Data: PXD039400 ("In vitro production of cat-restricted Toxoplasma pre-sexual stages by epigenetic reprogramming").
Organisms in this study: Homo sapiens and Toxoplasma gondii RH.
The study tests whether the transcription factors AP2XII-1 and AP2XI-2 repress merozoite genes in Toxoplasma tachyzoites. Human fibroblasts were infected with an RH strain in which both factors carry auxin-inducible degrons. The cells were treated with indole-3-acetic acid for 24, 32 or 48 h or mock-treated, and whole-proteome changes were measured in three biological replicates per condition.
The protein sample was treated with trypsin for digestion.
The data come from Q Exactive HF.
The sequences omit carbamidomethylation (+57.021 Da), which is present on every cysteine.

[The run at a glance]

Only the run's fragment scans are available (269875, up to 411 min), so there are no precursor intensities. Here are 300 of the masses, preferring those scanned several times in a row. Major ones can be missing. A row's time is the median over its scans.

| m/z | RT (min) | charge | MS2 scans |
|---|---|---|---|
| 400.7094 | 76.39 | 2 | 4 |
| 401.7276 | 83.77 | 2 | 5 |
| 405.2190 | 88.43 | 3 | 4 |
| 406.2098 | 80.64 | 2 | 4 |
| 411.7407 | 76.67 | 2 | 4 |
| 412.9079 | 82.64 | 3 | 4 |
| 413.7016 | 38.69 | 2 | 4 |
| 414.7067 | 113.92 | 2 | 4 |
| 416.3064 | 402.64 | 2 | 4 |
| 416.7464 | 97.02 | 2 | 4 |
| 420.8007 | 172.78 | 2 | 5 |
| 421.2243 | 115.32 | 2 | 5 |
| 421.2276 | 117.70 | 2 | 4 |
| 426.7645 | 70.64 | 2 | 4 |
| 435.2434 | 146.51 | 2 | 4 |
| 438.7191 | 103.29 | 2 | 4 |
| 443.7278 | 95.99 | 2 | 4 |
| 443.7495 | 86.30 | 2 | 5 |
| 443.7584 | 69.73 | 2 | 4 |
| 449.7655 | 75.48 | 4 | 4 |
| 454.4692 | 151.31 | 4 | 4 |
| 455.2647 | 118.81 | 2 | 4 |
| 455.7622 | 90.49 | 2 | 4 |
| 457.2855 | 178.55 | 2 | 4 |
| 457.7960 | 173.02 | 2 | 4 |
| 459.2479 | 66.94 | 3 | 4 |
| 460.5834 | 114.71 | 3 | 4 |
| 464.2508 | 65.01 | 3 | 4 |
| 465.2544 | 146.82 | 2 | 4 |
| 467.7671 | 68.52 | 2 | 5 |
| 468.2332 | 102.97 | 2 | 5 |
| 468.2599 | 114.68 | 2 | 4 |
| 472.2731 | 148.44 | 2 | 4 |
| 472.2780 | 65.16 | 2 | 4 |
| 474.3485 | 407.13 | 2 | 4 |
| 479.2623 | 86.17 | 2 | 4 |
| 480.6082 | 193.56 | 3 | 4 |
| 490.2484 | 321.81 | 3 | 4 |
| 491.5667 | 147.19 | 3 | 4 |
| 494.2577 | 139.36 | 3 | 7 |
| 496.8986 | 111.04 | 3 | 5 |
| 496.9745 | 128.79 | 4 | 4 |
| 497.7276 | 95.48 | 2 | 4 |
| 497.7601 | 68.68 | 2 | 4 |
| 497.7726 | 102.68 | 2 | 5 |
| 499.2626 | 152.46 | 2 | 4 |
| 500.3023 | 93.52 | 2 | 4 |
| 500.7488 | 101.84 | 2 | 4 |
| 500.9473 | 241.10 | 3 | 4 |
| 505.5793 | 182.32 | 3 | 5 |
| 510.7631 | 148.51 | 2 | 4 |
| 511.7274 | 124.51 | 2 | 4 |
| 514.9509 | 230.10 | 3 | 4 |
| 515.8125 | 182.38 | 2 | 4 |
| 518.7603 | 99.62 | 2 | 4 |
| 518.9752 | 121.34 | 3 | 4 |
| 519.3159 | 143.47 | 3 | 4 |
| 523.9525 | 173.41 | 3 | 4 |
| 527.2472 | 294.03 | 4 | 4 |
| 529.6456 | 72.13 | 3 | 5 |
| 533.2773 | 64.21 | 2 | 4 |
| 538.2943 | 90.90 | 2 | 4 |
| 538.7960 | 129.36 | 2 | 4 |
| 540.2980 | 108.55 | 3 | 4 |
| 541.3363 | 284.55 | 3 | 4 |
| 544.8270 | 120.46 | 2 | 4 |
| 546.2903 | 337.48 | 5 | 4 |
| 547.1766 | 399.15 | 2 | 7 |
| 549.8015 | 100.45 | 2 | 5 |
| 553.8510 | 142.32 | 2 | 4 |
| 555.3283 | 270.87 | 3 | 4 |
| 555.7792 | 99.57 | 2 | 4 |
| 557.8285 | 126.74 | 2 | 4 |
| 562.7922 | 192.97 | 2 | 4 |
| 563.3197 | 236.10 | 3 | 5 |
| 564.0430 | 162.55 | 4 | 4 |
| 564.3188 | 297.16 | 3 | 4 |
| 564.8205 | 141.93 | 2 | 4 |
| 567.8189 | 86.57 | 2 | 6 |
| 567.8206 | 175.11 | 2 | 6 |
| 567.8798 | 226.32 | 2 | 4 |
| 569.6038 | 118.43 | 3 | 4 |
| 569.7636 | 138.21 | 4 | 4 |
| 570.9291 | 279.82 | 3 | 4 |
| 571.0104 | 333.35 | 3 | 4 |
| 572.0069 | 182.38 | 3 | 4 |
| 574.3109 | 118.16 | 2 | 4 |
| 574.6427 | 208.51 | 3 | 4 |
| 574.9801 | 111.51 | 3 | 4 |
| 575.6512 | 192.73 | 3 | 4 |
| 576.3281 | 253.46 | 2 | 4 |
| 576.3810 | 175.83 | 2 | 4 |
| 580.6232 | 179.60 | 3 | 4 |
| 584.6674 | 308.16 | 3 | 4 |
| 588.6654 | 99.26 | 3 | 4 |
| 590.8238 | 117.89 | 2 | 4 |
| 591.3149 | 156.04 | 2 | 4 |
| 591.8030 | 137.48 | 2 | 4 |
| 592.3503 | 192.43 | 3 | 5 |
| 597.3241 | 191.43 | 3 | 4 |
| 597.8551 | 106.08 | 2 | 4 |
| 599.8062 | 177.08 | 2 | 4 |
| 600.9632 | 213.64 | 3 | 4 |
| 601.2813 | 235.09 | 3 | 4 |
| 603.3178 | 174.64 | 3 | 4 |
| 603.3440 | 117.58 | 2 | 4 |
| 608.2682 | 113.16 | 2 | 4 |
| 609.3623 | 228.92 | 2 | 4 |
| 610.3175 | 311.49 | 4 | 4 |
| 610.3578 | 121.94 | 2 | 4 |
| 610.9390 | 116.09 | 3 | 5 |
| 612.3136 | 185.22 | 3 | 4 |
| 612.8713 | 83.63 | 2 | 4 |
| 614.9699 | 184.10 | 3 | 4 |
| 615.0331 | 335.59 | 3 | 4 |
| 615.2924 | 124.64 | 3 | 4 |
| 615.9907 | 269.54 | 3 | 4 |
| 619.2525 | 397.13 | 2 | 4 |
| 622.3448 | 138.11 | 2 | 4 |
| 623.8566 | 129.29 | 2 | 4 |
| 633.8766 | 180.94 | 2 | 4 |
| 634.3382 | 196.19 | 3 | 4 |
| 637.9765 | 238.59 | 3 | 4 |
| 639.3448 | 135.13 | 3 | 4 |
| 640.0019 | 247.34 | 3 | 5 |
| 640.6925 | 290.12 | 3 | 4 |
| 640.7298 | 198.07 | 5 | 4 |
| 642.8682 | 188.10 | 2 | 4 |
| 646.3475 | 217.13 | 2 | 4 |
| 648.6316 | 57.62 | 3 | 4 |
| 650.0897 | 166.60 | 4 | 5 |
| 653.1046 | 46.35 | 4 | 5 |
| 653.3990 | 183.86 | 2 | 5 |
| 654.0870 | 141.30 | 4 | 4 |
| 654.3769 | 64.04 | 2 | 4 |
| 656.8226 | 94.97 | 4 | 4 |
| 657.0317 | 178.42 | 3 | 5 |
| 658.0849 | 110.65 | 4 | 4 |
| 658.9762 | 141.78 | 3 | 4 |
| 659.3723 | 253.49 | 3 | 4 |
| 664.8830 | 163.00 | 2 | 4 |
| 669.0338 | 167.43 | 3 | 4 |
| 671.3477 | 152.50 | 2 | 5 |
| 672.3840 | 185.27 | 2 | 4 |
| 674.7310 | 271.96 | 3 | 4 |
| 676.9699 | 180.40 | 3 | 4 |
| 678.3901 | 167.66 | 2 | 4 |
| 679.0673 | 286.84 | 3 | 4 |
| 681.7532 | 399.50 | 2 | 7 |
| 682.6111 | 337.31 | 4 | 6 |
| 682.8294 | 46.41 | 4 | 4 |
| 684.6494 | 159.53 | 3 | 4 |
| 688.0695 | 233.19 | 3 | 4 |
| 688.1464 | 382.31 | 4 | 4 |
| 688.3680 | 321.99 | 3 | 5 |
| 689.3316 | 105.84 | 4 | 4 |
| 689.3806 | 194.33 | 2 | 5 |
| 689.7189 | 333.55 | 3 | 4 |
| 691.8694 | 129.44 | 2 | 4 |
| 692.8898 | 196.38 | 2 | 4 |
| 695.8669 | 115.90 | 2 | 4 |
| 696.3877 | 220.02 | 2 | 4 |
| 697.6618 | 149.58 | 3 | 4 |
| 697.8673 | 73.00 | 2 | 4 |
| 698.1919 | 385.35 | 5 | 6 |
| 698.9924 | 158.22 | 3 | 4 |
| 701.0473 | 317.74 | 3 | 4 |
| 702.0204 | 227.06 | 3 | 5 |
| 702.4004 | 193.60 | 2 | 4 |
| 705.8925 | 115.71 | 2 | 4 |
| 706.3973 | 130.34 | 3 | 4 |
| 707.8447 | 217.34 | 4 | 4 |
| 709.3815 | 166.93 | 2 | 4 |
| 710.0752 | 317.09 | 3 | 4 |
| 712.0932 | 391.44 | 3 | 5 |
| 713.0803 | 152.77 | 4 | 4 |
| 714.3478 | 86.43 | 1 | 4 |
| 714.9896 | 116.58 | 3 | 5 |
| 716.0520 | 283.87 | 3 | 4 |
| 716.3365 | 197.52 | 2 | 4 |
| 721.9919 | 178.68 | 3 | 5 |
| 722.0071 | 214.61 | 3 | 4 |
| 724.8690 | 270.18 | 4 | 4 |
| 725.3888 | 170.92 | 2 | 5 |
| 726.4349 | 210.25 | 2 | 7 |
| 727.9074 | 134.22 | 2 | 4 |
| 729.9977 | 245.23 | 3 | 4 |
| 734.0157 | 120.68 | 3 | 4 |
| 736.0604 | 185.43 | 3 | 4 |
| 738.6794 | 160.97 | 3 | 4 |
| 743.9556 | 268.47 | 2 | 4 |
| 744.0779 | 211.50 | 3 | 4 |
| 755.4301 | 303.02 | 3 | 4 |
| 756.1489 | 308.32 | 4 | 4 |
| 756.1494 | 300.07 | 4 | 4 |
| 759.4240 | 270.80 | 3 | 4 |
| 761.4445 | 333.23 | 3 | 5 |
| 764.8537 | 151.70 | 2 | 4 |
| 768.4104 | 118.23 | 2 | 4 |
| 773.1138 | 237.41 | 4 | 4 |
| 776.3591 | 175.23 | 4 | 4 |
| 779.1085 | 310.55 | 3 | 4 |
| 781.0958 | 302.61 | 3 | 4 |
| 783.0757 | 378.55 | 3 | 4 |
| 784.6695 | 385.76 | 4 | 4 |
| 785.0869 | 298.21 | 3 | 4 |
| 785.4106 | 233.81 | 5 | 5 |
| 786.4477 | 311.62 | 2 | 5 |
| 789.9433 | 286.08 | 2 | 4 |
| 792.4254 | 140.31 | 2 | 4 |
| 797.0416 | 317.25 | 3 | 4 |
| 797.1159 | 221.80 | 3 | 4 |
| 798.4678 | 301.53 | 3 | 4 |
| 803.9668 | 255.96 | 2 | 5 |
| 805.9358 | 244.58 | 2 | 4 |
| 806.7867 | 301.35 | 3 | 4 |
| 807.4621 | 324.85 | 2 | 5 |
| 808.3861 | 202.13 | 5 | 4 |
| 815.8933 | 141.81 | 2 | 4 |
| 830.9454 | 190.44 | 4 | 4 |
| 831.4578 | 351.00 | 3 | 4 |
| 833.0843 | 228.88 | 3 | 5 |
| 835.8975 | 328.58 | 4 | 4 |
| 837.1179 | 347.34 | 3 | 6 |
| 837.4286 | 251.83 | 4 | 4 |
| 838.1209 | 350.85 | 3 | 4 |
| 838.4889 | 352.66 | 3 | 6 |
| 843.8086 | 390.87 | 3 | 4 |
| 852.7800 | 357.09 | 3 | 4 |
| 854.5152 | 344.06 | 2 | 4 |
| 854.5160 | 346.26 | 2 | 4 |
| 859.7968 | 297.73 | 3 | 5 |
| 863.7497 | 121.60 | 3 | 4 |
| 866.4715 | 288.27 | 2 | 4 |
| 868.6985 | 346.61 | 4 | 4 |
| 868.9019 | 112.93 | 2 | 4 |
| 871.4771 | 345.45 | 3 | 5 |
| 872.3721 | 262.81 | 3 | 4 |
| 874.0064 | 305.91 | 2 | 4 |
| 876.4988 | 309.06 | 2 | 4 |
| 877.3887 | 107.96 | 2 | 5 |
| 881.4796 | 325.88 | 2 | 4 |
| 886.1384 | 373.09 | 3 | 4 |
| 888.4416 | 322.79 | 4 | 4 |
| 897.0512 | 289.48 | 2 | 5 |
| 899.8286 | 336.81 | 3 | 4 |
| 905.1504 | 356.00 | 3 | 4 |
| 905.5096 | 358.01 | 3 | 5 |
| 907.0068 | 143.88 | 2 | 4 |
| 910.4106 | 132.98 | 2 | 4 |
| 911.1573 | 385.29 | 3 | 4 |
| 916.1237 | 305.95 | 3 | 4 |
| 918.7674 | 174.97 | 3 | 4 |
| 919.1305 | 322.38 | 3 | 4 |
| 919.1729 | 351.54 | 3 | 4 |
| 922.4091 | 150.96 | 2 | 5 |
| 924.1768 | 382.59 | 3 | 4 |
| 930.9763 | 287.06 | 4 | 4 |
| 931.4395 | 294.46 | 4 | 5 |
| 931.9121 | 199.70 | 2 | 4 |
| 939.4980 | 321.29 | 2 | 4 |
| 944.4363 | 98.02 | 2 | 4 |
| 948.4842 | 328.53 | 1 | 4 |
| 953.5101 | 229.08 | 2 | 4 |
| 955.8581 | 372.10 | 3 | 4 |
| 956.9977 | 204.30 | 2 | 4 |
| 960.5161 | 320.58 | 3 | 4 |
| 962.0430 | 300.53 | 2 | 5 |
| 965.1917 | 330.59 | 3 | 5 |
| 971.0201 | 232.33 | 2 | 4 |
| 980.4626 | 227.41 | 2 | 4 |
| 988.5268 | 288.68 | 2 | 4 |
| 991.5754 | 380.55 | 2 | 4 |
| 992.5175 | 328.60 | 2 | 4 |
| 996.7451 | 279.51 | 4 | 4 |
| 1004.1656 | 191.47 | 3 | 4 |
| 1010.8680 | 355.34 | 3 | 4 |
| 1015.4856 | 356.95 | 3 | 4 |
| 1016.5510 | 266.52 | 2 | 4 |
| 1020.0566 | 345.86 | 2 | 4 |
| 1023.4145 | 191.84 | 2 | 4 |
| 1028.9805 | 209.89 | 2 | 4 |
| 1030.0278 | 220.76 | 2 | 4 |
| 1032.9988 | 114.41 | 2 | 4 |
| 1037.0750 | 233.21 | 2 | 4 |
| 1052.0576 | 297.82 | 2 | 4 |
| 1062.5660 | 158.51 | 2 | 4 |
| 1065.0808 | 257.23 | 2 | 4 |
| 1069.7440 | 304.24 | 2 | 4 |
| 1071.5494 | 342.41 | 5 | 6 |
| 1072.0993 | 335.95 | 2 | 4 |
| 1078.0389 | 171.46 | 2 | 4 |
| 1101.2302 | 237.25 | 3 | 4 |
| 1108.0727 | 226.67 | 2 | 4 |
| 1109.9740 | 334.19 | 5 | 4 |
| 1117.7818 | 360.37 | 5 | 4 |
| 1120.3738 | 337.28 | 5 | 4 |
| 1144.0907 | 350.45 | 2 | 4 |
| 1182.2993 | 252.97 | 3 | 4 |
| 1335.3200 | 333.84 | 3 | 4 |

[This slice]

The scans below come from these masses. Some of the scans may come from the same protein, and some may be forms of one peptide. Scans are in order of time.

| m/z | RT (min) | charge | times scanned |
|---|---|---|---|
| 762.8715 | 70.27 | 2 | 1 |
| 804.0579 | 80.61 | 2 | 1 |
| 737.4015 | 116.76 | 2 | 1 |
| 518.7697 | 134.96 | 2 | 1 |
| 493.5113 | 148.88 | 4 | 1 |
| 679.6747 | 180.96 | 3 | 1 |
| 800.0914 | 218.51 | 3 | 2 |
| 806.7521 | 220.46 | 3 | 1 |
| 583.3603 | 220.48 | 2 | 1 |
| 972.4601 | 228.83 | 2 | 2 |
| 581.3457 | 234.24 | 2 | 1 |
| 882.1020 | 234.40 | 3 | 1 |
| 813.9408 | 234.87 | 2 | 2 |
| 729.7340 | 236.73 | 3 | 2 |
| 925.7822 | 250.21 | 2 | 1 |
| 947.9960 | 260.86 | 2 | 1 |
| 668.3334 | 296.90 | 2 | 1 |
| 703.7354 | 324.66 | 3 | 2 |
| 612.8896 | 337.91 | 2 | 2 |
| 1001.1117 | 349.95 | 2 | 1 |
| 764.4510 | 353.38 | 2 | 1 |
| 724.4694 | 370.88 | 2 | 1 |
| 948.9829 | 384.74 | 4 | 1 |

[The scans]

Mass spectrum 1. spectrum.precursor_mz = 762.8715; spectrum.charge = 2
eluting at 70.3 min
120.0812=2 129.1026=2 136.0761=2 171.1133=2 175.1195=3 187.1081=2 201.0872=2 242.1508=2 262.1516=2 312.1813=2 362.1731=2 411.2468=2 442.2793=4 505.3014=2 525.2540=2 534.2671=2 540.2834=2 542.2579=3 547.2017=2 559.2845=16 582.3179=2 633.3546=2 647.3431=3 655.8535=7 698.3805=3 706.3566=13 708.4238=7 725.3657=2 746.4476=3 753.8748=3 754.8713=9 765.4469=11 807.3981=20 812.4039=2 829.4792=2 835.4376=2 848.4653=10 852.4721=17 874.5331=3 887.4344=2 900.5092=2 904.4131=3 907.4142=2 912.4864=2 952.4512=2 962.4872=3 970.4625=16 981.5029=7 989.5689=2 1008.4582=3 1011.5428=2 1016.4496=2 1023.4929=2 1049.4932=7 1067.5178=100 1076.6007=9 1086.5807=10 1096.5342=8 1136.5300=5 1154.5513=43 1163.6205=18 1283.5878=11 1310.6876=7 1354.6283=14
Leading candidate: AVAESPYTFPAESR - very strong, 99%
Matched peaks:
imm. F: 120.0812
imm. Y: 136.0761
b_2+: 171.1133
y_1+: 175.1195
internal AE: 201.0872
b_3+: 242.1508
y_2+: 262.1516
y_9-H2O++: 525.2540
y_9++: 534.2671
y_5-NH3+: 542.2579
y_5+: 559.2845
y_6+: 706.3566
y_7+: 807.3981
y_8-H2O+: 952.4512
y_8+: 970.4625
y_9+: 1067.5178
y_10-H2O+: 1136.5300
y_10+: 1154.5513
y_11+: 1283.5878
y_12+: 1354.6283
Probable second peptide in the scan: DVFSSDKLQSTGIK/2 at m/z 762.90, with b_3+ 362.1731, y_5+ 505.3014, y_6+ 633.3546, y_7+ 746.4476, y_8+ 874.5331, y_9+ 989.5689, y_10+ 1076.6007

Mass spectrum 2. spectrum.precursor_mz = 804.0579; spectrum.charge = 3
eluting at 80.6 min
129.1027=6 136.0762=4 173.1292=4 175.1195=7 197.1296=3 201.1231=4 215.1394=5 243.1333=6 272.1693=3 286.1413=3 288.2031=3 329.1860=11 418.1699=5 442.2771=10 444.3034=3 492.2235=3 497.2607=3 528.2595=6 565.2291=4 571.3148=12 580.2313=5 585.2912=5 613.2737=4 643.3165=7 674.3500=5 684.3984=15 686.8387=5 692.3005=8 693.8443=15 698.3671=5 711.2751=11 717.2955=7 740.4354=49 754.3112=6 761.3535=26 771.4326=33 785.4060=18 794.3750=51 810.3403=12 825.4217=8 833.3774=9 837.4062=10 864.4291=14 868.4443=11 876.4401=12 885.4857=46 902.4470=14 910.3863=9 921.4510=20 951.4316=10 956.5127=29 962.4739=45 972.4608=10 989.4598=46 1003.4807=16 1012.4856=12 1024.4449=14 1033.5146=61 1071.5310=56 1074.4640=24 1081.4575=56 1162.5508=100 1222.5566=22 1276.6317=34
Leading candidate: EIIPHSGEGTSTEDANSLELGPR via the M+1 peak - strong, 90%
Matched peaks:
y_1+: 175.1195
a_2+: 215.1394
b_2+: 243.1333
y_2+: 272.1693
y_4+: 442.2771
y_5+: 571.3148
y_6+: 684.3984
y_7+: 771.4326
y_8-NH3+: 868.4443
y_8+: 885.4857
b_9-H2O+: 902.4470
y_9+: 956.5127
b_10-H2O+: 1003.4807
y_10+: 1071.5310

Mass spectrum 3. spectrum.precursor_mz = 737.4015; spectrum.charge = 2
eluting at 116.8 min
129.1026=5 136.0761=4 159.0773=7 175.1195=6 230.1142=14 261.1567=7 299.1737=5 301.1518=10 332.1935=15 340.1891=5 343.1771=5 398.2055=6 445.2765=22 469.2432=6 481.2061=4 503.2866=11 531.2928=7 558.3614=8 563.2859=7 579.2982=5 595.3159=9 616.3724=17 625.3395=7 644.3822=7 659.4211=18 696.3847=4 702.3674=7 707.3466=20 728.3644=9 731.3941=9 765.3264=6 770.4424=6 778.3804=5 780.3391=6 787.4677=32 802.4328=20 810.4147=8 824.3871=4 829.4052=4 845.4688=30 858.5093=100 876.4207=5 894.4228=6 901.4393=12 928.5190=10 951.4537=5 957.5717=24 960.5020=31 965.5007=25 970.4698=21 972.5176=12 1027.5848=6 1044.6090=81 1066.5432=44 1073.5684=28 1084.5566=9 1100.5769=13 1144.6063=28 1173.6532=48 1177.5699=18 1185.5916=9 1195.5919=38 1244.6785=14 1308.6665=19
Leading candidate: SAAAESVAQTIIAGGK - very strong, 99%
Matched peaks:
y_1-H2O+: 129.1026
b_2+: 159.0773
b_3+: 230.1142
y_3+: 261.1567
internal VAQ: 299.1737
b_4+: 301.1518
y_4+: 332.1935
y_5+: 445.2765
y_6+: 558.3614
y_7+: 659.4211
y_8-NH3+: 770.4424
y_8+: 787.4677
y_9+: 858.5093
y_10+: 957.5717
y_11-NH3+: 1027.5848
y_11+: 1044.6090
y_12+: 1173.6532
y_13+: 1244.6785

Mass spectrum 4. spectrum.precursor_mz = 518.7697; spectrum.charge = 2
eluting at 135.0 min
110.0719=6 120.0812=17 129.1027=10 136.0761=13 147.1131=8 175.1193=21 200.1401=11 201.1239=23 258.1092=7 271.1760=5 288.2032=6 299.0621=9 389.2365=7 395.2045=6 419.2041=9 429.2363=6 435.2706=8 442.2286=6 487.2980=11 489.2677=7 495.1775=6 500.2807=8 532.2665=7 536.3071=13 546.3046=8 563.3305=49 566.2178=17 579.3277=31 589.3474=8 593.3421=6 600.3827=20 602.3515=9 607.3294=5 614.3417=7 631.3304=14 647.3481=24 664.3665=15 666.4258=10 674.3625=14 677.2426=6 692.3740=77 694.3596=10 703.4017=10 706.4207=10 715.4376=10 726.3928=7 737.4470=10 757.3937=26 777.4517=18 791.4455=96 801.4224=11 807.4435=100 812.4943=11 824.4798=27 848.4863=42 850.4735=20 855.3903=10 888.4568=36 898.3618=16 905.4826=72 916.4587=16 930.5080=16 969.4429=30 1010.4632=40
Leading candidate: MNVEQFLR - very strong, 99%
Matched peaks:
imm. F: 120.0812
y_1+: 175.1193
y_2-NH3+: 271.1760
y_2+: 288.2032
y_3+: 435.2706
y_4-NH3+: 546.3046
y_4+: 563.3305
y_5-H2O+: 674.3625
y_5+: 692.3740
y_6+: 791.4455
y_7-NH3+: 888.4568
y_7+: 905.4826

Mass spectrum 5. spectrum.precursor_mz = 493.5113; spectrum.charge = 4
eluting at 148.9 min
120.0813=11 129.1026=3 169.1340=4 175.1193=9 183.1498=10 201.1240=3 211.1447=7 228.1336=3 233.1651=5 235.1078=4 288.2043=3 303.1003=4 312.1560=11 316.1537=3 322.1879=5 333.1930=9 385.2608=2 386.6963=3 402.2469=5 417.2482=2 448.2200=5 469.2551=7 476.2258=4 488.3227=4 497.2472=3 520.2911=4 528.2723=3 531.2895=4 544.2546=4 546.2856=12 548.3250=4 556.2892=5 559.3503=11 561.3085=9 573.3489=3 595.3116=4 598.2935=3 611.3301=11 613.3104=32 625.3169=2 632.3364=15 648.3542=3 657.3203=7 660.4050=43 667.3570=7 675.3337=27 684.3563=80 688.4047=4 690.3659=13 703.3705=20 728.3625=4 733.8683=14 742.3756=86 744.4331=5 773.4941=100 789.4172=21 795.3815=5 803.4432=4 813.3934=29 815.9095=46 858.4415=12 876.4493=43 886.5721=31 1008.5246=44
Leading candidate: GGLLFDFGRPHAATELNR - very strong, 99%
Matched peaks:
imm. F: 120.0813
y_1+: 175.1193
b_3+: 228.1336
y_3+: 402.2469
internal DFGR: 476.2258
y_4+: 531.2895
y_11++: 611.3301
y_5+: 632.3364
y_6+: 703.3705
y_13-NH3++: 733.8683
y_13++: 742.3756
y_14++: 815.9095
y_9+: 1008.5246

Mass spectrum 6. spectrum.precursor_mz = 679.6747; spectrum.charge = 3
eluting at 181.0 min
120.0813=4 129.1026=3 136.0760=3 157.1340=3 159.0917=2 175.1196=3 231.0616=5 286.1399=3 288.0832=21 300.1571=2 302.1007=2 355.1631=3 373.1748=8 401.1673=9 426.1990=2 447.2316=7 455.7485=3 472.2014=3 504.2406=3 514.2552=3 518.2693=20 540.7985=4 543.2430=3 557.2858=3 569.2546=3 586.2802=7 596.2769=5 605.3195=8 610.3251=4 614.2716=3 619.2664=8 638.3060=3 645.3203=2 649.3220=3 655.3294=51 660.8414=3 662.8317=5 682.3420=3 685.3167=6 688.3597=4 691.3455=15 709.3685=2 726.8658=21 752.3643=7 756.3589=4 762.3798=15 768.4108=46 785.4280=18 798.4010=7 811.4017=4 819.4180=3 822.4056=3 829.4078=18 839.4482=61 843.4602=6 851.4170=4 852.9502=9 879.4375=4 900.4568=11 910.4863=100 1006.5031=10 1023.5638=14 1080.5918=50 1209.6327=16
Leading candidate: DDGLLAAGDEGLAALHAANSR - very strong, 99%
Matched peaks:
y_1+: 175.1196
b_2+: 231.0616
internal DGL: 286.1399
b_3+: 288.0832
internal EGL: 300.1571
internal GDE: 302.1007
a_4+: 373.1748
b_4+: 401.1673
y_4+: 447.2316
y_9++: 455.7485
b_5+: 514.2552
y_5+: 518.2693
y_11++: 540.7985
y_12++: 605.3195
y_6+: 655.3294
y_13++: 662.8317
y_14-H2O++: 682.3420
y_14++: 691.3455
y_15++: 726.8658
y_16++: 762.3798
y_7+: 768.4108
y_8+: 839.4482
b_19-H2O++: 879.4375
y_9+: 910.4863
y_10+: 1023.5638
y_11+: 1080.5918
y_12+: 1209.6327

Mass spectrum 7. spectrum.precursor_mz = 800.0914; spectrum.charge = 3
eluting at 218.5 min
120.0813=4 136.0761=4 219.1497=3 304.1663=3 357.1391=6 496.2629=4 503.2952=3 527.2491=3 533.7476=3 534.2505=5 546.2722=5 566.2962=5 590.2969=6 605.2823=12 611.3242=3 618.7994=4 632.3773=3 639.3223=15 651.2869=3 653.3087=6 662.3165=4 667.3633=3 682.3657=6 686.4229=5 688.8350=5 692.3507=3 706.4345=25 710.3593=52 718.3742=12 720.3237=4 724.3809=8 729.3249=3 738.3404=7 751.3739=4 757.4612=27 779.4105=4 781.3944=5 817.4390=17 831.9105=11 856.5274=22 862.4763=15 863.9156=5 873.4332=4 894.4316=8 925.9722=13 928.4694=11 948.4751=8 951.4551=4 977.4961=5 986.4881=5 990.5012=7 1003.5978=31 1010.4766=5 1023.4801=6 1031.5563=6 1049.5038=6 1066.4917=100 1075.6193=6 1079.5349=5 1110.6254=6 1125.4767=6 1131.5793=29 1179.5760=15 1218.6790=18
Leading candidate: RPAGGAEAPSGDLGSAFVANLQALK via the M+1 peak - very strong, 99%
Matched peaks:
imm. F: 120.0813
internal PSGD: 357.1391
internal PSGDLG: 527.2491
b_12++: 533.7476
b_12++ M+1: 534.2505
b_13++: 590.2969
a_7+: 611.3242
b_14++: 618.7994
b_7+: 639.3223
b_15-H2O++: 653.3087
b_15++: 662.3165
a_8+: 682.3657
y_6+: 686.4229
b_16-H2O++: 688.8350
b_8-H2O+: 692.3507
b_8+: 710.3593
y_7+: 757.4612
y_8+: 856.5274
b_10+: 894.4316
b_11+: 951.4551
y_9+: 1003.5978
b_12+: 1066.4917
b_13+: 1179.5760
y_12+: 1218.6790

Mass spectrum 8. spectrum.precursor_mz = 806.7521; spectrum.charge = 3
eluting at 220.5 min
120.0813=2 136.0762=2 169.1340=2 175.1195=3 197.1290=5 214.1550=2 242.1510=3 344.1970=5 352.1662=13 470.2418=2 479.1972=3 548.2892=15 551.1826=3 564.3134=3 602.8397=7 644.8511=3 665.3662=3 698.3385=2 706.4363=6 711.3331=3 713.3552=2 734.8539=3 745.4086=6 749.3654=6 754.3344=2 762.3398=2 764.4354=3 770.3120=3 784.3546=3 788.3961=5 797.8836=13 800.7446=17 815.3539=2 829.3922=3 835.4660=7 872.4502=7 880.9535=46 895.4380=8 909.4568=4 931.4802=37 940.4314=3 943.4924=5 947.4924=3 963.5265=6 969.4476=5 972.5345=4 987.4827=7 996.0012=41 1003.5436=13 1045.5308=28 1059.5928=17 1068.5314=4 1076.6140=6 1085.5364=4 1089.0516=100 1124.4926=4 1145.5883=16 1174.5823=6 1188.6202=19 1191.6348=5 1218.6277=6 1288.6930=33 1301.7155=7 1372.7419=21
Leading candidate: QLSVETPACLDREELLFIER - strong, 90%
Matched peaks:
imm. F: 120.0813
y_1+: 175.1195
a_2+: 214.1550
b_2+: 242.1510
y_4+: 564.3134
y_9++: 602.8397
y_12-NH3++: 788.3961
precursor-H2O+++: 800.7446
y_14-NH3++: 872.4502
y_14++: 880.9535
y_15++: 931.4802
y_16-NH3++: 987.4827
y_16++: 996.0012
y_17++: 1045.5308
y_18++: 1089.0516
y_19++: 1145.5883

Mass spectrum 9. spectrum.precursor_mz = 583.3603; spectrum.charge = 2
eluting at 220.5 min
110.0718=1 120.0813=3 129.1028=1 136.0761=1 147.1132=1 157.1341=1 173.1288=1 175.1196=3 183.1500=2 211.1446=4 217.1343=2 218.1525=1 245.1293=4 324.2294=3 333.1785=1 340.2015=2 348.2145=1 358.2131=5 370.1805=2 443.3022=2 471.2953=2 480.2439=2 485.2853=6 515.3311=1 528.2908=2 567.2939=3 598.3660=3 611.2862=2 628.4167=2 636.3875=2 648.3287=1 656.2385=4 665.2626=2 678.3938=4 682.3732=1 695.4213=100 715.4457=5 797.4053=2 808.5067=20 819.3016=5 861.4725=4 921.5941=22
Leading candidate: FPLLPLGPVGR - very strong, 99%
Matched peaks:
imm. F: 120.0813
y_1+: 175.1196
internal PL-CO: 183.1500
internal PL: 211.1446
a_2+: 217.1343
b_2+: 245.1293
internal PLL: 324.2294
b_3-H2O+: 340.2015
y_7++: 348.2145
b_3+: 358.2131
a_4+: 443.3022
b_4+: 471.2953
y_5+: 485.2853
y_6+: 598.3660
y_7-NH3+: 678.3938
y_7+: 695.4213
y_8+: 808.5067
y_9+: 921.5941

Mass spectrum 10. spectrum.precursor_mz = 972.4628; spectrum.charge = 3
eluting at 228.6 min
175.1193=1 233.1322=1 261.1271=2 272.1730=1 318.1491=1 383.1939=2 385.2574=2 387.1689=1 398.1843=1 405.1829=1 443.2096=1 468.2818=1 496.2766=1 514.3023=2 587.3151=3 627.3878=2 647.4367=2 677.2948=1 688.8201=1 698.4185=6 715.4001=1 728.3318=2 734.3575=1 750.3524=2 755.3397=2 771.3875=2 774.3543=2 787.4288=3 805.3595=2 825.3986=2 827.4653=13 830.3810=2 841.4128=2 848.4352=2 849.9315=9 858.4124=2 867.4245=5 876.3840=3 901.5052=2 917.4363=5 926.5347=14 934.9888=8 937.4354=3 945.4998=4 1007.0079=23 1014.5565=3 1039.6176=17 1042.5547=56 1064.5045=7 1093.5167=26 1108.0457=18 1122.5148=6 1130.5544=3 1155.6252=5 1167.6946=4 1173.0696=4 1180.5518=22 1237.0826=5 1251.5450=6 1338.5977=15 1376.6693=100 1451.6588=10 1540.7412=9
Leading candidate: LAEEEESDGSGLGDDEDKLVEALELPR - very strong, 99%
Matched peaks:
y_1+: 175.1193
y_2+: 272.1730
y_3+: 385.2574
b_4+: 443.2096
y_4+: 514.3023
y_5+: 627.3878
y_6+: 698.4185
y_7+: 827.4653
y_15-NH3++: 841.4128
y_15++: 849.9315
y_8+: 926.5347
y_17++: 934.9888
y_19++: 1007.0079
y_9+: 1039.6176
y_21++: 1108.0457
y_10+: 1167.6946
y_23++: 1237.0826
Probable second peptide in the scan: M[+15.9949]LGSYPVSPEFEMVWR/2 at m/z 972.46, with b_2+ 261.1271, b_3+ 318.1491, b_4+ 405.1829, y_6+ 867.4245, y_8+ 1093.5167, y_9+ 1180.5518, y_11+ 1376.6693

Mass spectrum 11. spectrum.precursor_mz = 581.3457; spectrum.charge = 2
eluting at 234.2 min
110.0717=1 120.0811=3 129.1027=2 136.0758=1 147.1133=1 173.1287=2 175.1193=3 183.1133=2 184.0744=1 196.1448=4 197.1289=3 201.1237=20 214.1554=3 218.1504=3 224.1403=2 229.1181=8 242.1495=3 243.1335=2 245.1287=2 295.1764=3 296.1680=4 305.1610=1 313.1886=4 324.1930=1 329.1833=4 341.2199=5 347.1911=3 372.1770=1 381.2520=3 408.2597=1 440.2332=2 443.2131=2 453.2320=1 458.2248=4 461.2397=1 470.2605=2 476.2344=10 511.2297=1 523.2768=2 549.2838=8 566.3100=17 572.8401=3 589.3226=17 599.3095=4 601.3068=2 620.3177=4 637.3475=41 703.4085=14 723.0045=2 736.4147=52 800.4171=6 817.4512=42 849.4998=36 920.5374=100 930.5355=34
Leading candidate: QLALVAPFFR - very strong, 99%
Matched peaks:
imm. F: 120.0811
y_1+: 175.1193
a_2+: 214.1554
b_2-H2O+: 224.1403
b_2+: 242.1495
internal PF: 245.1287
b_3-H2O+: 295.1764
y_2-NH3+: 305.1610
b_3+: 313.1886
internal LVAP: 381.2520
b_4-H2O+: 408.2597
y_4-NH3+: 549.2838
y_4+: 566.3100
y_5-NH3+: 620.3177
y_5+: 637.3475
y_6+: 736.4147
y_7+: 849.4998
y_8+: 920.5374

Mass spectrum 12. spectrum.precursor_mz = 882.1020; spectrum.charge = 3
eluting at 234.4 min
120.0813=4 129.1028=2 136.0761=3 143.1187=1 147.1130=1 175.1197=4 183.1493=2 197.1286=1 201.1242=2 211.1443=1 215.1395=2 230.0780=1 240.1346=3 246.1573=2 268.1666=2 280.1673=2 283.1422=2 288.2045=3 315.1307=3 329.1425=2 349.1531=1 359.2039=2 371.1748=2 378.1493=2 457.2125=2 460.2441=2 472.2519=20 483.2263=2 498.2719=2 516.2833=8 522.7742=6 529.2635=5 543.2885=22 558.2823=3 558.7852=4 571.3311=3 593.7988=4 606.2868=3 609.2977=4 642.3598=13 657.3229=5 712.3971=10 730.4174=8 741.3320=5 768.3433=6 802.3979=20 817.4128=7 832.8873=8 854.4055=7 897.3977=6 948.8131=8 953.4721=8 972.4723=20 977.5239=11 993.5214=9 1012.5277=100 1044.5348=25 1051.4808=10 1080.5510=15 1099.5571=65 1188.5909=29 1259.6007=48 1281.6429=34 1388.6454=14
Leading candidate: TPAFVTLAQDAAAQCSPLCVAPEAR - very strong, 99%
Matched peaks:
imm. F: 120.0813
y_1+: 175.1197
internal PL-CO: 183.1493
internal TL-H2O: 197.1286
internal VT: 201.1242
internal PL: 211.1443
internal TL: 215.1395
y_2+: 246.1573
internal VAP: 268.1666
internal AQD: 315.1307
internal PLC: 371.1748
y_4+: 472.2519
b_5-H2O+: 498.2719
b_5+: 516.2833
y_5+: 543.2885
y_6+: 642.3598
b_7-H2O+: 712.3971
b_7+: 730.4174
y_7+: 802.3979
y_9+: 1012.5277
b_10+: 1044.5348
y_10+: 1099.5571
y_11+: 1259.6007

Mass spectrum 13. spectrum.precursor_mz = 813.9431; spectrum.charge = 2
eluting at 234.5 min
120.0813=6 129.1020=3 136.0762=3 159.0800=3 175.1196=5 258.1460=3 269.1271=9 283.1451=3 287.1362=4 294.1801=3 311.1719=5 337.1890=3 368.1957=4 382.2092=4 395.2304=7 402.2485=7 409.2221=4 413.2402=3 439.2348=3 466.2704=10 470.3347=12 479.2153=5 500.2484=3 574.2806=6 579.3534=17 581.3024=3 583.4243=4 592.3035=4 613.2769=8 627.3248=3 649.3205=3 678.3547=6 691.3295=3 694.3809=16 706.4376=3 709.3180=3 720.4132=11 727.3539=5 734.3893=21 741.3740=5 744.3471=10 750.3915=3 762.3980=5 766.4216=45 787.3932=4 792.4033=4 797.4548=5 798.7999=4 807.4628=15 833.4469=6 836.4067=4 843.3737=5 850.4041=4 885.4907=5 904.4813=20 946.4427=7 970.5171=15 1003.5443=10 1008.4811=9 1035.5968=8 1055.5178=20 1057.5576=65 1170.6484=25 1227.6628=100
Leading candidate: GAASIGISYIDLATFK - very strong, 99%
Matched peaks:
imm. F: 120.0813
y_1-H2O+: 129.1020
imm. Y: 136.0762
internal SIG: 258.1460
b_4-H2O+: 269.1271
b_4+: 287.1362
y_2+: 294.1801
b_5-H2O+: 382.2092
y_3+: 395.2304
internal IDLA: 413.2402
b_6-H2O+: 439.2348
y_4+: 466.2704
internal SYID: 479.2153
y_5+: 579.3534
y_6+: 694.3809
y_7+: 807.4628
y_8+: 970.5171
y_9+: 1057.5576
y_10+: 1170.6484
y_11+: 1227.6628

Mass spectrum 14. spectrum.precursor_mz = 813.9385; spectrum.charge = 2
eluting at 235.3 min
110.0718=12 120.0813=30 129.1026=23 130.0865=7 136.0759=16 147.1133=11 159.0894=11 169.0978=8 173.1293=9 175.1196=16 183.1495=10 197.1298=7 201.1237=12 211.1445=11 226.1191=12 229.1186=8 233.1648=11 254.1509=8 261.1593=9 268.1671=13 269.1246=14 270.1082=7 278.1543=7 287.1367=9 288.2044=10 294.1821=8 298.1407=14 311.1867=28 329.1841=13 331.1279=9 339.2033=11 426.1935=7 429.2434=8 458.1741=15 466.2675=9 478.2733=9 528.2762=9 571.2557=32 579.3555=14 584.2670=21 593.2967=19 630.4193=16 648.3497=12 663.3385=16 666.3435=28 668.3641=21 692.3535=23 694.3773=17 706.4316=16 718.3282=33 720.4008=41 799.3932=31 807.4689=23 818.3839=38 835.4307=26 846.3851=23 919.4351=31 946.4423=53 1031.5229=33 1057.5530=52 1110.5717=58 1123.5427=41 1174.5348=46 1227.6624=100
The same precursor as scan 13. The peaks in common include scan 13's b_4+, y_2+, y_4+, y_5+, y_6+, y_7+, y_9+ and y_11+.
Leading candidate: GAASIGISYIDLATFK - strong, 90%
Matched peaks:
imm. F: 120.0813
y_1-H2O+: 129.1026
y_1-NH3+: 130.0865
imm. Y: 136.0759
y_1+: 147.1133
b_4-H2O+: 269.1246
b_4+: 287.1367
y_2+: 294.1821
internal ASIG: 329.1841
y_4+: 466.2675
y_5+: 579.3555
y_6+: 694.3773
y_7+: 807.4689
y_9+: 1057.5530
y_11+: 1227.6624

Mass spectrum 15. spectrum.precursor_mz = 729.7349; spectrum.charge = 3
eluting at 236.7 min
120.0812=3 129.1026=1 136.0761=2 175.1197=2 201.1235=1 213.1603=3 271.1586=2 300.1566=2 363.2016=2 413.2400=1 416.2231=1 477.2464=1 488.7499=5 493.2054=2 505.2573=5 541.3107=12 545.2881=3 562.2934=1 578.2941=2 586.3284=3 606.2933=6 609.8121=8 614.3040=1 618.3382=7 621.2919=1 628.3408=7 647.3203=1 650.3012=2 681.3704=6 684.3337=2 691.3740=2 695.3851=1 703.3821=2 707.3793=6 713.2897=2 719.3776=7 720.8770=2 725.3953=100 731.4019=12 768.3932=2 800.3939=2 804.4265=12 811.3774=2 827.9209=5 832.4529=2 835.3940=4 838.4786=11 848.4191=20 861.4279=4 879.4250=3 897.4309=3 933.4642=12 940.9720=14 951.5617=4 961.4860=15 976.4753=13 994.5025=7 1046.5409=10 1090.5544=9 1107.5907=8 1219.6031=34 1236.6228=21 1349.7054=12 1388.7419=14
Leading candidate: QFIPHLEELELLPSPATPR - strong, 90%
Matched peaks:
imm. F: 120.0812
y_1+: 175.1197
y_5++: 271.1586
y_7++: 363.2016
internal PHLE: 477.2464
b_8-H2O++: 488.7499
y_5+: 541.3107
b_9-H2O++: 545.2881
internal PHLEE: 606.2933
b_10-H2O++: 609.8121
y_6+: 628.3408
y_7-H2O+: 707.3793
internal PHLEEL: 719.3776
y_7+: 725.3953
y_8+: 838.4786
y_9+: 951.5617
b_8+: 994.5025
b_9-NH3+: 1090.5544
b_9+: 1107.5907
b_10-NH3+: 1219.6031
b_10+: 1236.6228
b_11+: 1349.7054

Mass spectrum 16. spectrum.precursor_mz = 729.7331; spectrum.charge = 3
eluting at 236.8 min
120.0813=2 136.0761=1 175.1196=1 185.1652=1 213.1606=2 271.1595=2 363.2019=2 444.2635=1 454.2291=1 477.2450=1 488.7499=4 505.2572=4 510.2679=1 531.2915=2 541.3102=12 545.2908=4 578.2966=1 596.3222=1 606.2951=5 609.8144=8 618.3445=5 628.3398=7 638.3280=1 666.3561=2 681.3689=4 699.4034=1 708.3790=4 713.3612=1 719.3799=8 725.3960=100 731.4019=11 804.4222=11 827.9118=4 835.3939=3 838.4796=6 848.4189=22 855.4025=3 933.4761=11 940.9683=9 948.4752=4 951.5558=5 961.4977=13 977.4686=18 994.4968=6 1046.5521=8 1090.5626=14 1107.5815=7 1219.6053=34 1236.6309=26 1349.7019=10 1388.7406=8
The same precursor as scan 15 and at about the same time. Recurring here: scan 15's y_1+, y_5+, y_5++, y_6+, y_7+, y_7++, y_8+ and y_9+.
Leading candidate: QFIPHLEELELLPSPATPR - very strong, 99%
Matched peaks:
imm. F: 120.0813
y_1+: 175.1196
y_5++: 271.1595
y_7++: 363.2019
y_4+: 444.2635
internal PSPAT: 454.2291
internal PHLE: 477.2450
b_8-H2O++: 488.7499
y_5+: 541.3102
b_9-H2O++: 545.2908
b_5-NH3+: 606.2951
b_10-H2O++: 609.8144
y_6+: 628.3398
b_11-H2O++: 666.3561
y_7-NH3+: 708.3790
b_6-NH3+: 719.3799
y_7+: 725.3960
y_8+: 838.4796
b_7-NH3+: 848.4189
y_9+: 951.5558
b_8-NH3+: 977.4686
b_8+: 994.4968
b_9-NH3+: 1090.5626
b_9+: 1107.5815
b_10-NH3+: 1219.6053
b_10+: 1236.6309
b_11+: 1349.7019

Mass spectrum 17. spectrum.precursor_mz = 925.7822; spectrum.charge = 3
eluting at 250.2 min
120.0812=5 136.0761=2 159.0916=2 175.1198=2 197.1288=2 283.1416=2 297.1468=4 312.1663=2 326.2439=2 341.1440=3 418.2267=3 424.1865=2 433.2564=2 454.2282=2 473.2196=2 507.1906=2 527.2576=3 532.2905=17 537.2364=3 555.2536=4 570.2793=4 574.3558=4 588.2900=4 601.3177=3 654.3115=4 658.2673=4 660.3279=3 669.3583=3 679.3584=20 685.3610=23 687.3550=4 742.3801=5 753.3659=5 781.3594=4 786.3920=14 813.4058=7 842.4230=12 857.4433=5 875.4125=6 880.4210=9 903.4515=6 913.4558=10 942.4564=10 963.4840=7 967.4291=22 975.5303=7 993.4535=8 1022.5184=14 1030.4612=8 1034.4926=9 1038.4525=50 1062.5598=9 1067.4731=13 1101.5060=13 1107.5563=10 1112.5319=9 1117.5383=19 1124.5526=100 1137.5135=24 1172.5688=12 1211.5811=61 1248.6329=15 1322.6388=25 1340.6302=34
Leading candidate: ASSSLAAVAAGDSSFLESPNAYFPYPR - strong, 90%
Matched peaks:
imm. F: 120.0812
imm. Y: 136.0761
y_1+: 175.1198
internal PNA: 283.1416
y_4+: 532.2905
b_7-H2O+: 570.2793
b_7+: 588.2900
b_8-H2O+: 669.3583
y_5+: 679.3584
y_6+: 842.4230
y_7+: 913.4558
y_9+: 1124.5526
y_10+: 1211.5811
b_15+: 1322.6388
y_11+: 1340.6302

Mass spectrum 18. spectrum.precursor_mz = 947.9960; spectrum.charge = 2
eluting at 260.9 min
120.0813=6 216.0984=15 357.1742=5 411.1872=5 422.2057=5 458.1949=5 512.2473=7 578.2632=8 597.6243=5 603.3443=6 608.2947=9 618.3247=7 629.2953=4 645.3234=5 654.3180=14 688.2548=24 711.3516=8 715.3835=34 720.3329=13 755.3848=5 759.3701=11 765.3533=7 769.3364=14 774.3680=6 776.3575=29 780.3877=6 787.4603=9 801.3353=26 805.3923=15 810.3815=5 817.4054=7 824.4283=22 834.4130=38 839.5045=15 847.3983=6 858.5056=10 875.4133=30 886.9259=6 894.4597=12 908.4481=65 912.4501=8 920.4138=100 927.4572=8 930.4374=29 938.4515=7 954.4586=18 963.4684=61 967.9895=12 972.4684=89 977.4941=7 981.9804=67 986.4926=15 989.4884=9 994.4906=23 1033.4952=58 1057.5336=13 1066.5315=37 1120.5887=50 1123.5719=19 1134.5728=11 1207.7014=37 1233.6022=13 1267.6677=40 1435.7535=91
Leading candidate: SQVGSPAFFDAALQQLSK via the M+1 peak - weak, 55%
Matched peaks:
imm. F: 120.0813
b_2+: 216.0984
y_5+: 603.3443
b_8+: 774.3680
y_7+: 787.4603
y_8+: 858.5056
y_10+: 1120.5887
y_11+: 1267.6677
y_13+: 1435.7535

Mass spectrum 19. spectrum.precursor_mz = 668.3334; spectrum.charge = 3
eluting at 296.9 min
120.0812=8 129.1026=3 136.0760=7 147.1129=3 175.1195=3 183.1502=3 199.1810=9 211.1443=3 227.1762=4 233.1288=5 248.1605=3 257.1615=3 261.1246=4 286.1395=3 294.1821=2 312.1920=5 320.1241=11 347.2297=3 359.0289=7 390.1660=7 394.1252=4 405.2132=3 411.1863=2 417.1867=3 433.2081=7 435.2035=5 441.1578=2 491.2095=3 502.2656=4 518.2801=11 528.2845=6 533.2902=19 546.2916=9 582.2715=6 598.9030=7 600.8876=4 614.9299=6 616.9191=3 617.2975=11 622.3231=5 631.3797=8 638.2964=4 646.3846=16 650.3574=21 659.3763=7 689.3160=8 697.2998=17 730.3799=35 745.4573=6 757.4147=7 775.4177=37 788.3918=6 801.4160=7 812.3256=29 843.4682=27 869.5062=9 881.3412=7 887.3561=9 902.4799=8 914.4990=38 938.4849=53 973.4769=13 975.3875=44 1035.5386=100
Leading candidate: KMELDLLALYDDFCQK via the M+1 peak - very strong, 99%
Matched peaks:
imm. F: 120.0812
y_1-H2O+: 129.1026
imm. Y: 136.0760
y_1+: 147.1129
y_2-H2O+: 257.1615
internal YDD: 394.1252
y_3+: 435.2035
b_4+: 502.2656
y_4+: 582.2715
b_5+: 617.2975
y_5+: 697.2998
b_6+: 730.3799
y_6+: 812.3256
b_7+: 843.4682
b_8+: 914.4990
y_7+: 975.3875

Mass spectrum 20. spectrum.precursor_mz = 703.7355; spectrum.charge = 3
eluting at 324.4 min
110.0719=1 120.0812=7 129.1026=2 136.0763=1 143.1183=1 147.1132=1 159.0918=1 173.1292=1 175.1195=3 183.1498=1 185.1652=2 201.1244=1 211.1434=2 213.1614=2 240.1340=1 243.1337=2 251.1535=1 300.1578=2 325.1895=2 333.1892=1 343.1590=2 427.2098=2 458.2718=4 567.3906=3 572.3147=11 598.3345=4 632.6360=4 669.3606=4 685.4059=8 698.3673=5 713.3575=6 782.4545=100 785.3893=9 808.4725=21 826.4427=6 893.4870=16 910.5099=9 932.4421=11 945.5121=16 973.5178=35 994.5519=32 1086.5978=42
Leading candidate: LFLSHLDFLLQPLNPVSR - very strong, 99%
Matched peaks:
imm. H: 110.0719
imm. F: 120.0812
internal LS-CO: 173.1292
y_1+: 175.1195
internal PL-CO: 183.1498
internal LS: 201.1244
internal PL: 211.1434
internal PLN: 325.1895
y_4+: 458.2718
y_5+: 572.3147
b_5+: 598.3345
y_6+: 685.4059
y_7+: 782.4545
b_7+: 826.4427
y_8-NH3+: 893.4870
y_8+: 910.5099
b_8+: 973.5178
b_9+: 1086.5978

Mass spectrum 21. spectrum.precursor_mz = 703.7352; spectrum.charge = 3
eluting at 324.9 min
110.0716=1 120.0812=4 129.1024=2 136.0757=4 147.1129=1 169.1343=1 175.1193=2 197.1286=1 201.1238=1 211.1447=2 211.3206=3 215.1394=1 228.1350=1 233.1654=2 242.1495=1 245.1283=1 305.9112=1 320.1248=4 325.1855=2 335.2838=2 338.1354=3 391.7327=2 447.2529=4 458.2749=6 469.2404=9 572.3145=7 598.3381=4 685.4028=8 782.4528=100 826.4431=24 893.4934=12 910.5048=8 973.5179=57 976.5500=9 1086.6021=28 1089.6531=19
The same precursor as scan 20. The peaks in common include scan 20's b_8+, b_9+, y_1+, y_4+, y_5+, y_6+, y_7+ and y_8+.
Leading candidate: LFLSHLDFLLQPLNPVSR - very strong, 99%
Matched peaks:
imm. H: 110.0716
imm. F: 120.0812
internal PV-CO: 169.1343
y_1+: 175.1193
internal PV: 197.1286
internal LS: 201.1238
internal PL: 211.1447
internal LN: 228.1350
a_2+: 233.1654
internal LQ: 242.1495
y_2-NH3+: 245.1283
internal PLN: 325.1855
y_7++: 391.7327
y_8-NH3++: 447.2529
y_4+: 458.2749
y_5+: 572.3145
b_5+: 598.3381
y_6+: 685.4028
y_7+: 782.4528
b_7+: 826.4431
y_8-NH3+: 893.4934
y_8+: 910.5048
b_8+: 973.5179
b_9+: 1086.6021

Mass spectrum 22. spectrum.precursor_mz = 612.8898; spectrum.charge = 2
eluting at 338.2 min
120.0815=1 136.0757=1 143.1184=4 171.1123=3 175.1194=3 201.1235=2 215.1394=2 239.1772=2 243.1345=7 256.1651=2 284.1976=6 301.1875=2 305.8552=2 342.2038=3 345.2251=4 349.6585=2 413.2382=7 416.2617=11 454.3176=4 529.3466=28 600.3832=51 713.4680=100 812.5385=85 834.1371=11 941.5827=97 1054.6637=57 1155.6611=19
Leading candidate: GILEVLALAVAR - very strong, 99%
Matched peaks:
a_2+: 143.1184
b_2+: 171.1123
y_1+: 175.1194
internal LE-CO: 215.1394
internal LE: 243.1345
internal ALA: 256.1651
b_3+: 284.1976
internal LEV: 342.2038
y_3+: 345.2251
b_4+: 413.2382
y_4+: 416.2617
y_5+: 529.3466
y_6+: 600.3832
y_7+: 713.4680
y_8+: 812.5385
y_9+: 941.5827
y_10+: 1054.6637

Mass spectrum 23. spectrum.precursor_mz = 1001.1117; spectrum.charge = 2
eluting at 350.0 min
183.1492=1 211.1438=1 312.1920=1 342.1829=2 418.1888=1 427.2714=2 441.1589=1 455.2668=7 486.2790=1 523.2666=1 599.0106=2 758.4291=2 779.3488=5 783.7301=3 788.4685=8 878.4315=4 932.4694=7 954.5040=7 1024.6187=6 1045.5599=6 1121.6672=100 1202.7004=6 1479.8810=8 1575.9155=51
Leading candidate: TIPLPPFLPPSALPASLLR via the M+1 peak - weak, 60%
Matched peaks:
internal IP-CO: 183.1492
internal IP: 211.1438
b_3+: 312.1920
internal PPF: 342.1829
internal LPPF: 455.2668
y_15++: 788.4685
y_10+: 1024.6187
y_11+: 1121.6672
y_15+: 1575.9155

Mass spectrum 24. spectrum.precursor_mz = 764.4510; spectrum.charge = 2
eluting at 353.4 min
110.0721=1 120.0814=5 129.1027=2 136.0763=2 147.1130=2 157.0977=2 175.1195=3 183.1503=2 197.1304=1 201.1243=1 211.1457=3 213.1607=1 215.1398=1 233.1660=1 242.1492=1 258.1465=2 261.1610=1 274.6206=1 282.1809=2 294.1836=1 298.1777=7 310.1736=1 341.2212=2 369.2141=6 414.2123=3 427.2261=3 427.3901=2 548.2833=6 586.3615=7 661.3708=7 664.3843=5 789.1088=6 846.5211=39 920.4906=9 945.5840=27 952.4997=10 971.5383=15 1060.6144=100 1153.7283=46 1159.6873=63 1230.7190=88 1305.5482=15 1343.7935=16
Leading candidate: SPLAVDVFLGILQR - very strong, 99%
Matched peaks:
imm. F: 120.0814
a_2+: 157.0977
y_1+: 175.1195
internal PL-CO: 183.1503
internal PL: 211.1457
internal FL-CO: 233.1660
internal LQ: 242.1492
internal FL: 261.1610
internal PLA: 282.1809
b_3+: 298.1777
a_4+: 341.2212
b_4+: 369.2141
y_5+: 586.3615
y_7+: 846.5211
y_8+: 945.5840
y_9+: 1060.6144
y_10+: 1159.6873
y_11+: 1230.7190
y_12+: 1343.7935

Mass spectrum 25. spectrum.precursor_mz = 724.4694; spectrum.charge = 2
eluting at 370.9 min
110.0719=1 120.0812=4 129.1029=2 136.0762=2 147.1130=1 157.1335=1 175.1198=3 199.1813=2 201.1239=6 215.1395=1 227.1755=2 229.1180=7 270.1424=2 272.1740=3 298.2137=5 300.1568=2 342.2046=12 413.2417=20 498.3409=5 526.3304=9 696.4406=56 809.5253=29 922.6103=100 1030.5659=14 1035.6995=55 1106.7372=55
Leading candidate: DLLAIILPTILPR - very strong, 99%
Matched peaks:
y_1+: 175.1198
internal LL-CO: 199.1813
a_2+: 201.1239
internal TI: 215.1395
internal LL: 227.1755
b_2+: 229.1180
y_2+: 272.1740
internal LLA: 298.2137
b_3+: 342.2046
b_4+: 413.2417
y_4+: 498.3409
b_5+: 526.3304
y_6+: 696.4406
y_7+: 809.5253
y_8+: 922.6103
y_9+: 1035.6995
y_10+: 1106.7372

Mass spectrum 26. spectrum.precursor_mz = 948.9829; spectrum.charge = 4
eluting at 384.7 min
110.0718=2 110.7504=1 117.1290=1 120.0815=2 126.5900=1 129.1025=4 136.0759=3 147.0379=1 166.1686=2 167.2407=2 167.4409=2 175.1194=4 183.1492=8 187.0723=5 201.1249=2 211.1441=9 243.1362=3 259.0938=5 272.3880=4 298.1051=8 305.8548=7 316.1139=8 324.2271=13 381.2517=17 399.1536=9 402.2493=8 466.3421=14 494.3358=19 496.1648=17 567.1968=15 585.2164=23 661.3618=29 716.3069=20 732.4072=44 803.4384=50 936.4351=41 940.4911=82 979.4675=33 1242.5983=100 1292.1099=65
Leading candidate: EGEESALPLLGLVGDQILSHFGGNFEAAHAAATSGGLR via the M+1 peak - strong, 90%
Matched peaks:
imm. H: 110.0718
imm. F: 120.0815
y_1+: 175.1194
internal LP-CO: 183.1492
b_2+: 187.0723
internal LS: 201.1249
internal LP: 211.1441
internal EE: 259.0938
b_3-H2O+: 298.1051
b_3+: 316.1139
internal LPL: 324.2271
internal PLLG: 381.2517
y_4+: 402.2493
internal PLLGL: 494.3358
b_6-H2O+: 585.2164
y_7+: 661.3618
b_7+: 716.3069
y_8+: 732.4072
y_9+: 803.4384
y_10+: 940.4911
y_20++: 979.4675
y_25++: 1242.5983

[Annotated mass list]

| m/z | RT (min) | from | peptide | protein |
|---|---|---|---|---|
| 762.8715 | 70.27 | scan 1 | AVAESPYTFPAESR | Sec7 domain-containing protein (B6KJR6) |
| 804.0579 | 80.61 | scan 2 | EIIPHSGEGTSTEDANSLELGPR via the M+1 peak | CRAL/TRIO domain protein (A0A0F7URI7) |
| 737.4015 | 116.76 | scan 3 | SAAAESVAQTIIAGGK | Sec7 domain-containing protein (B6KJR6) |
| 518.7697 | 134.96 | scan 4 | MNVEQFLR | Sec7 domain-containing protein (B6KJR6) |
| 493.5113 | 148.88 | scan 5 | GGLLFDFGRPHAATELNR | Sec7 domain-containing protein (B6KJR6) |
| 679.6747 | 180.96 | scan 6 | DDGLLAAGDEGLAALHAANSR | Sec7 domain-containing protein (B6KJR6) |
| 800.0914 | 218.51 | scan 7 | RPAGGAEAPSGDLGSAFVANLQALK via the M+1 peak | Sec7 domain-containing protein (B6KJR6) |
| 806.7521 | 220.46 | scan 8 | QLSVETPACLDREELLFIER | Sec7 domain-containing protein (B6KJR6) |
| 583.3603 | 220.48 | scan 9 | FPLLPLGPVGR | CRAL/TRIO domain protein (A0A0F7URI7) |
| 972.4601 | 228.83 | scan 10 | LAEEEESDGSGLGDDEDKLVEALELPR | Sec7 domain-containing protein (B6KJR6) |
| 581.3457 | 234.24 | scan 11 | QLALVAPFFR | Sec7 domain-containing protein (B6KJR6) |
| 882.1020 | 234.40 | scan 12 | TPAFVTLAQDAAAQCSPLCVAPEAR | Sec7 domain-containing protein (B6KJR6) |
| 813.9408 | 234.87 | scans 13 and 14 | GAASIGISYIDLATFK | Elongation factor P (A0A125YUB8) |
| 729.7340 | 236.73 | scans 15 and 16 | QFIPHLEELELLPSPATPR | a variant or close relative of Sec7 domain-containing protein (B6KJR6) |
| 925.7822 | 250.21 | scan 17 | ASSSLAAVAAGDSSFLESPNAYFPYPR | Sec7 domain-containing protein (B6KJR6) |
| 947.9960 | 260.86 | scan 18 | SQVGSPAFFDAALQQLSK via the M+1 peak (uncertain) | Sec7 domain-containing protein (B6KJR6), if the peptide is right |
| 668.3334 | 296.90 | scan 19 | KMELDLLALYDDFCQK via the M+1 peak | Sec7 domain-containing protein (B6KJR6) |
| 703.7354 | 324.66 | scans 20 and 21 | LFLSHLDFLLQPLNPVSR | Sec7 domain-containing protein (B6KJR6) |
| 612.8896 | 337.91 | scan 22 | GILEVLALAVAR | Sec7 domain-containing protein (B6KJR6) |
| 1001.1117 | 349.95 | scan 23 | TIPLPPFLPPSALPASLLR via the M+1 peak (uncertain) | Sec7 domain-containing protein (B6KJR6), if the peptide is right |
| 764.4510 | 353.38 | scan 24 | SPLAVDVFLGILQR | Sec7 domain-containing protein (B6KJR6) |
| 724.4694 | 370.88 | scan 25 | DLLAIILPTILPR | Sec7 domain-containing protein (B6KJR6) |
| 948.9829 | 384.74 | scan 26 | EGEESALPLLGLVGDQILSHFGGNFEAAHAAATSGGLR via the M+1 peak | Sec7 domain-containing protein (B6KJR6) |

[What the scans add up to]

- Scans 1, 3, 4, 5, 6, 7, 8, 10, 11, 12, 15, 16, 17, 19, 20, 21, 22, 24, 25 and 26: 18 peptides of Sec7 domain-containing protein (BN1205_023560, B6KJR6, Toxoplasma gondii) or of its close relatives. Scans 18 and 23 may belong here too.
- Scans 2 and 9: 2 peptides of CRAL/TRIO domain protein (BN1205_034520, A0A0F7URI7, Toxoplasma gondii). These scans cover residues 157-179 and 1081-1091 of its 1781 residues.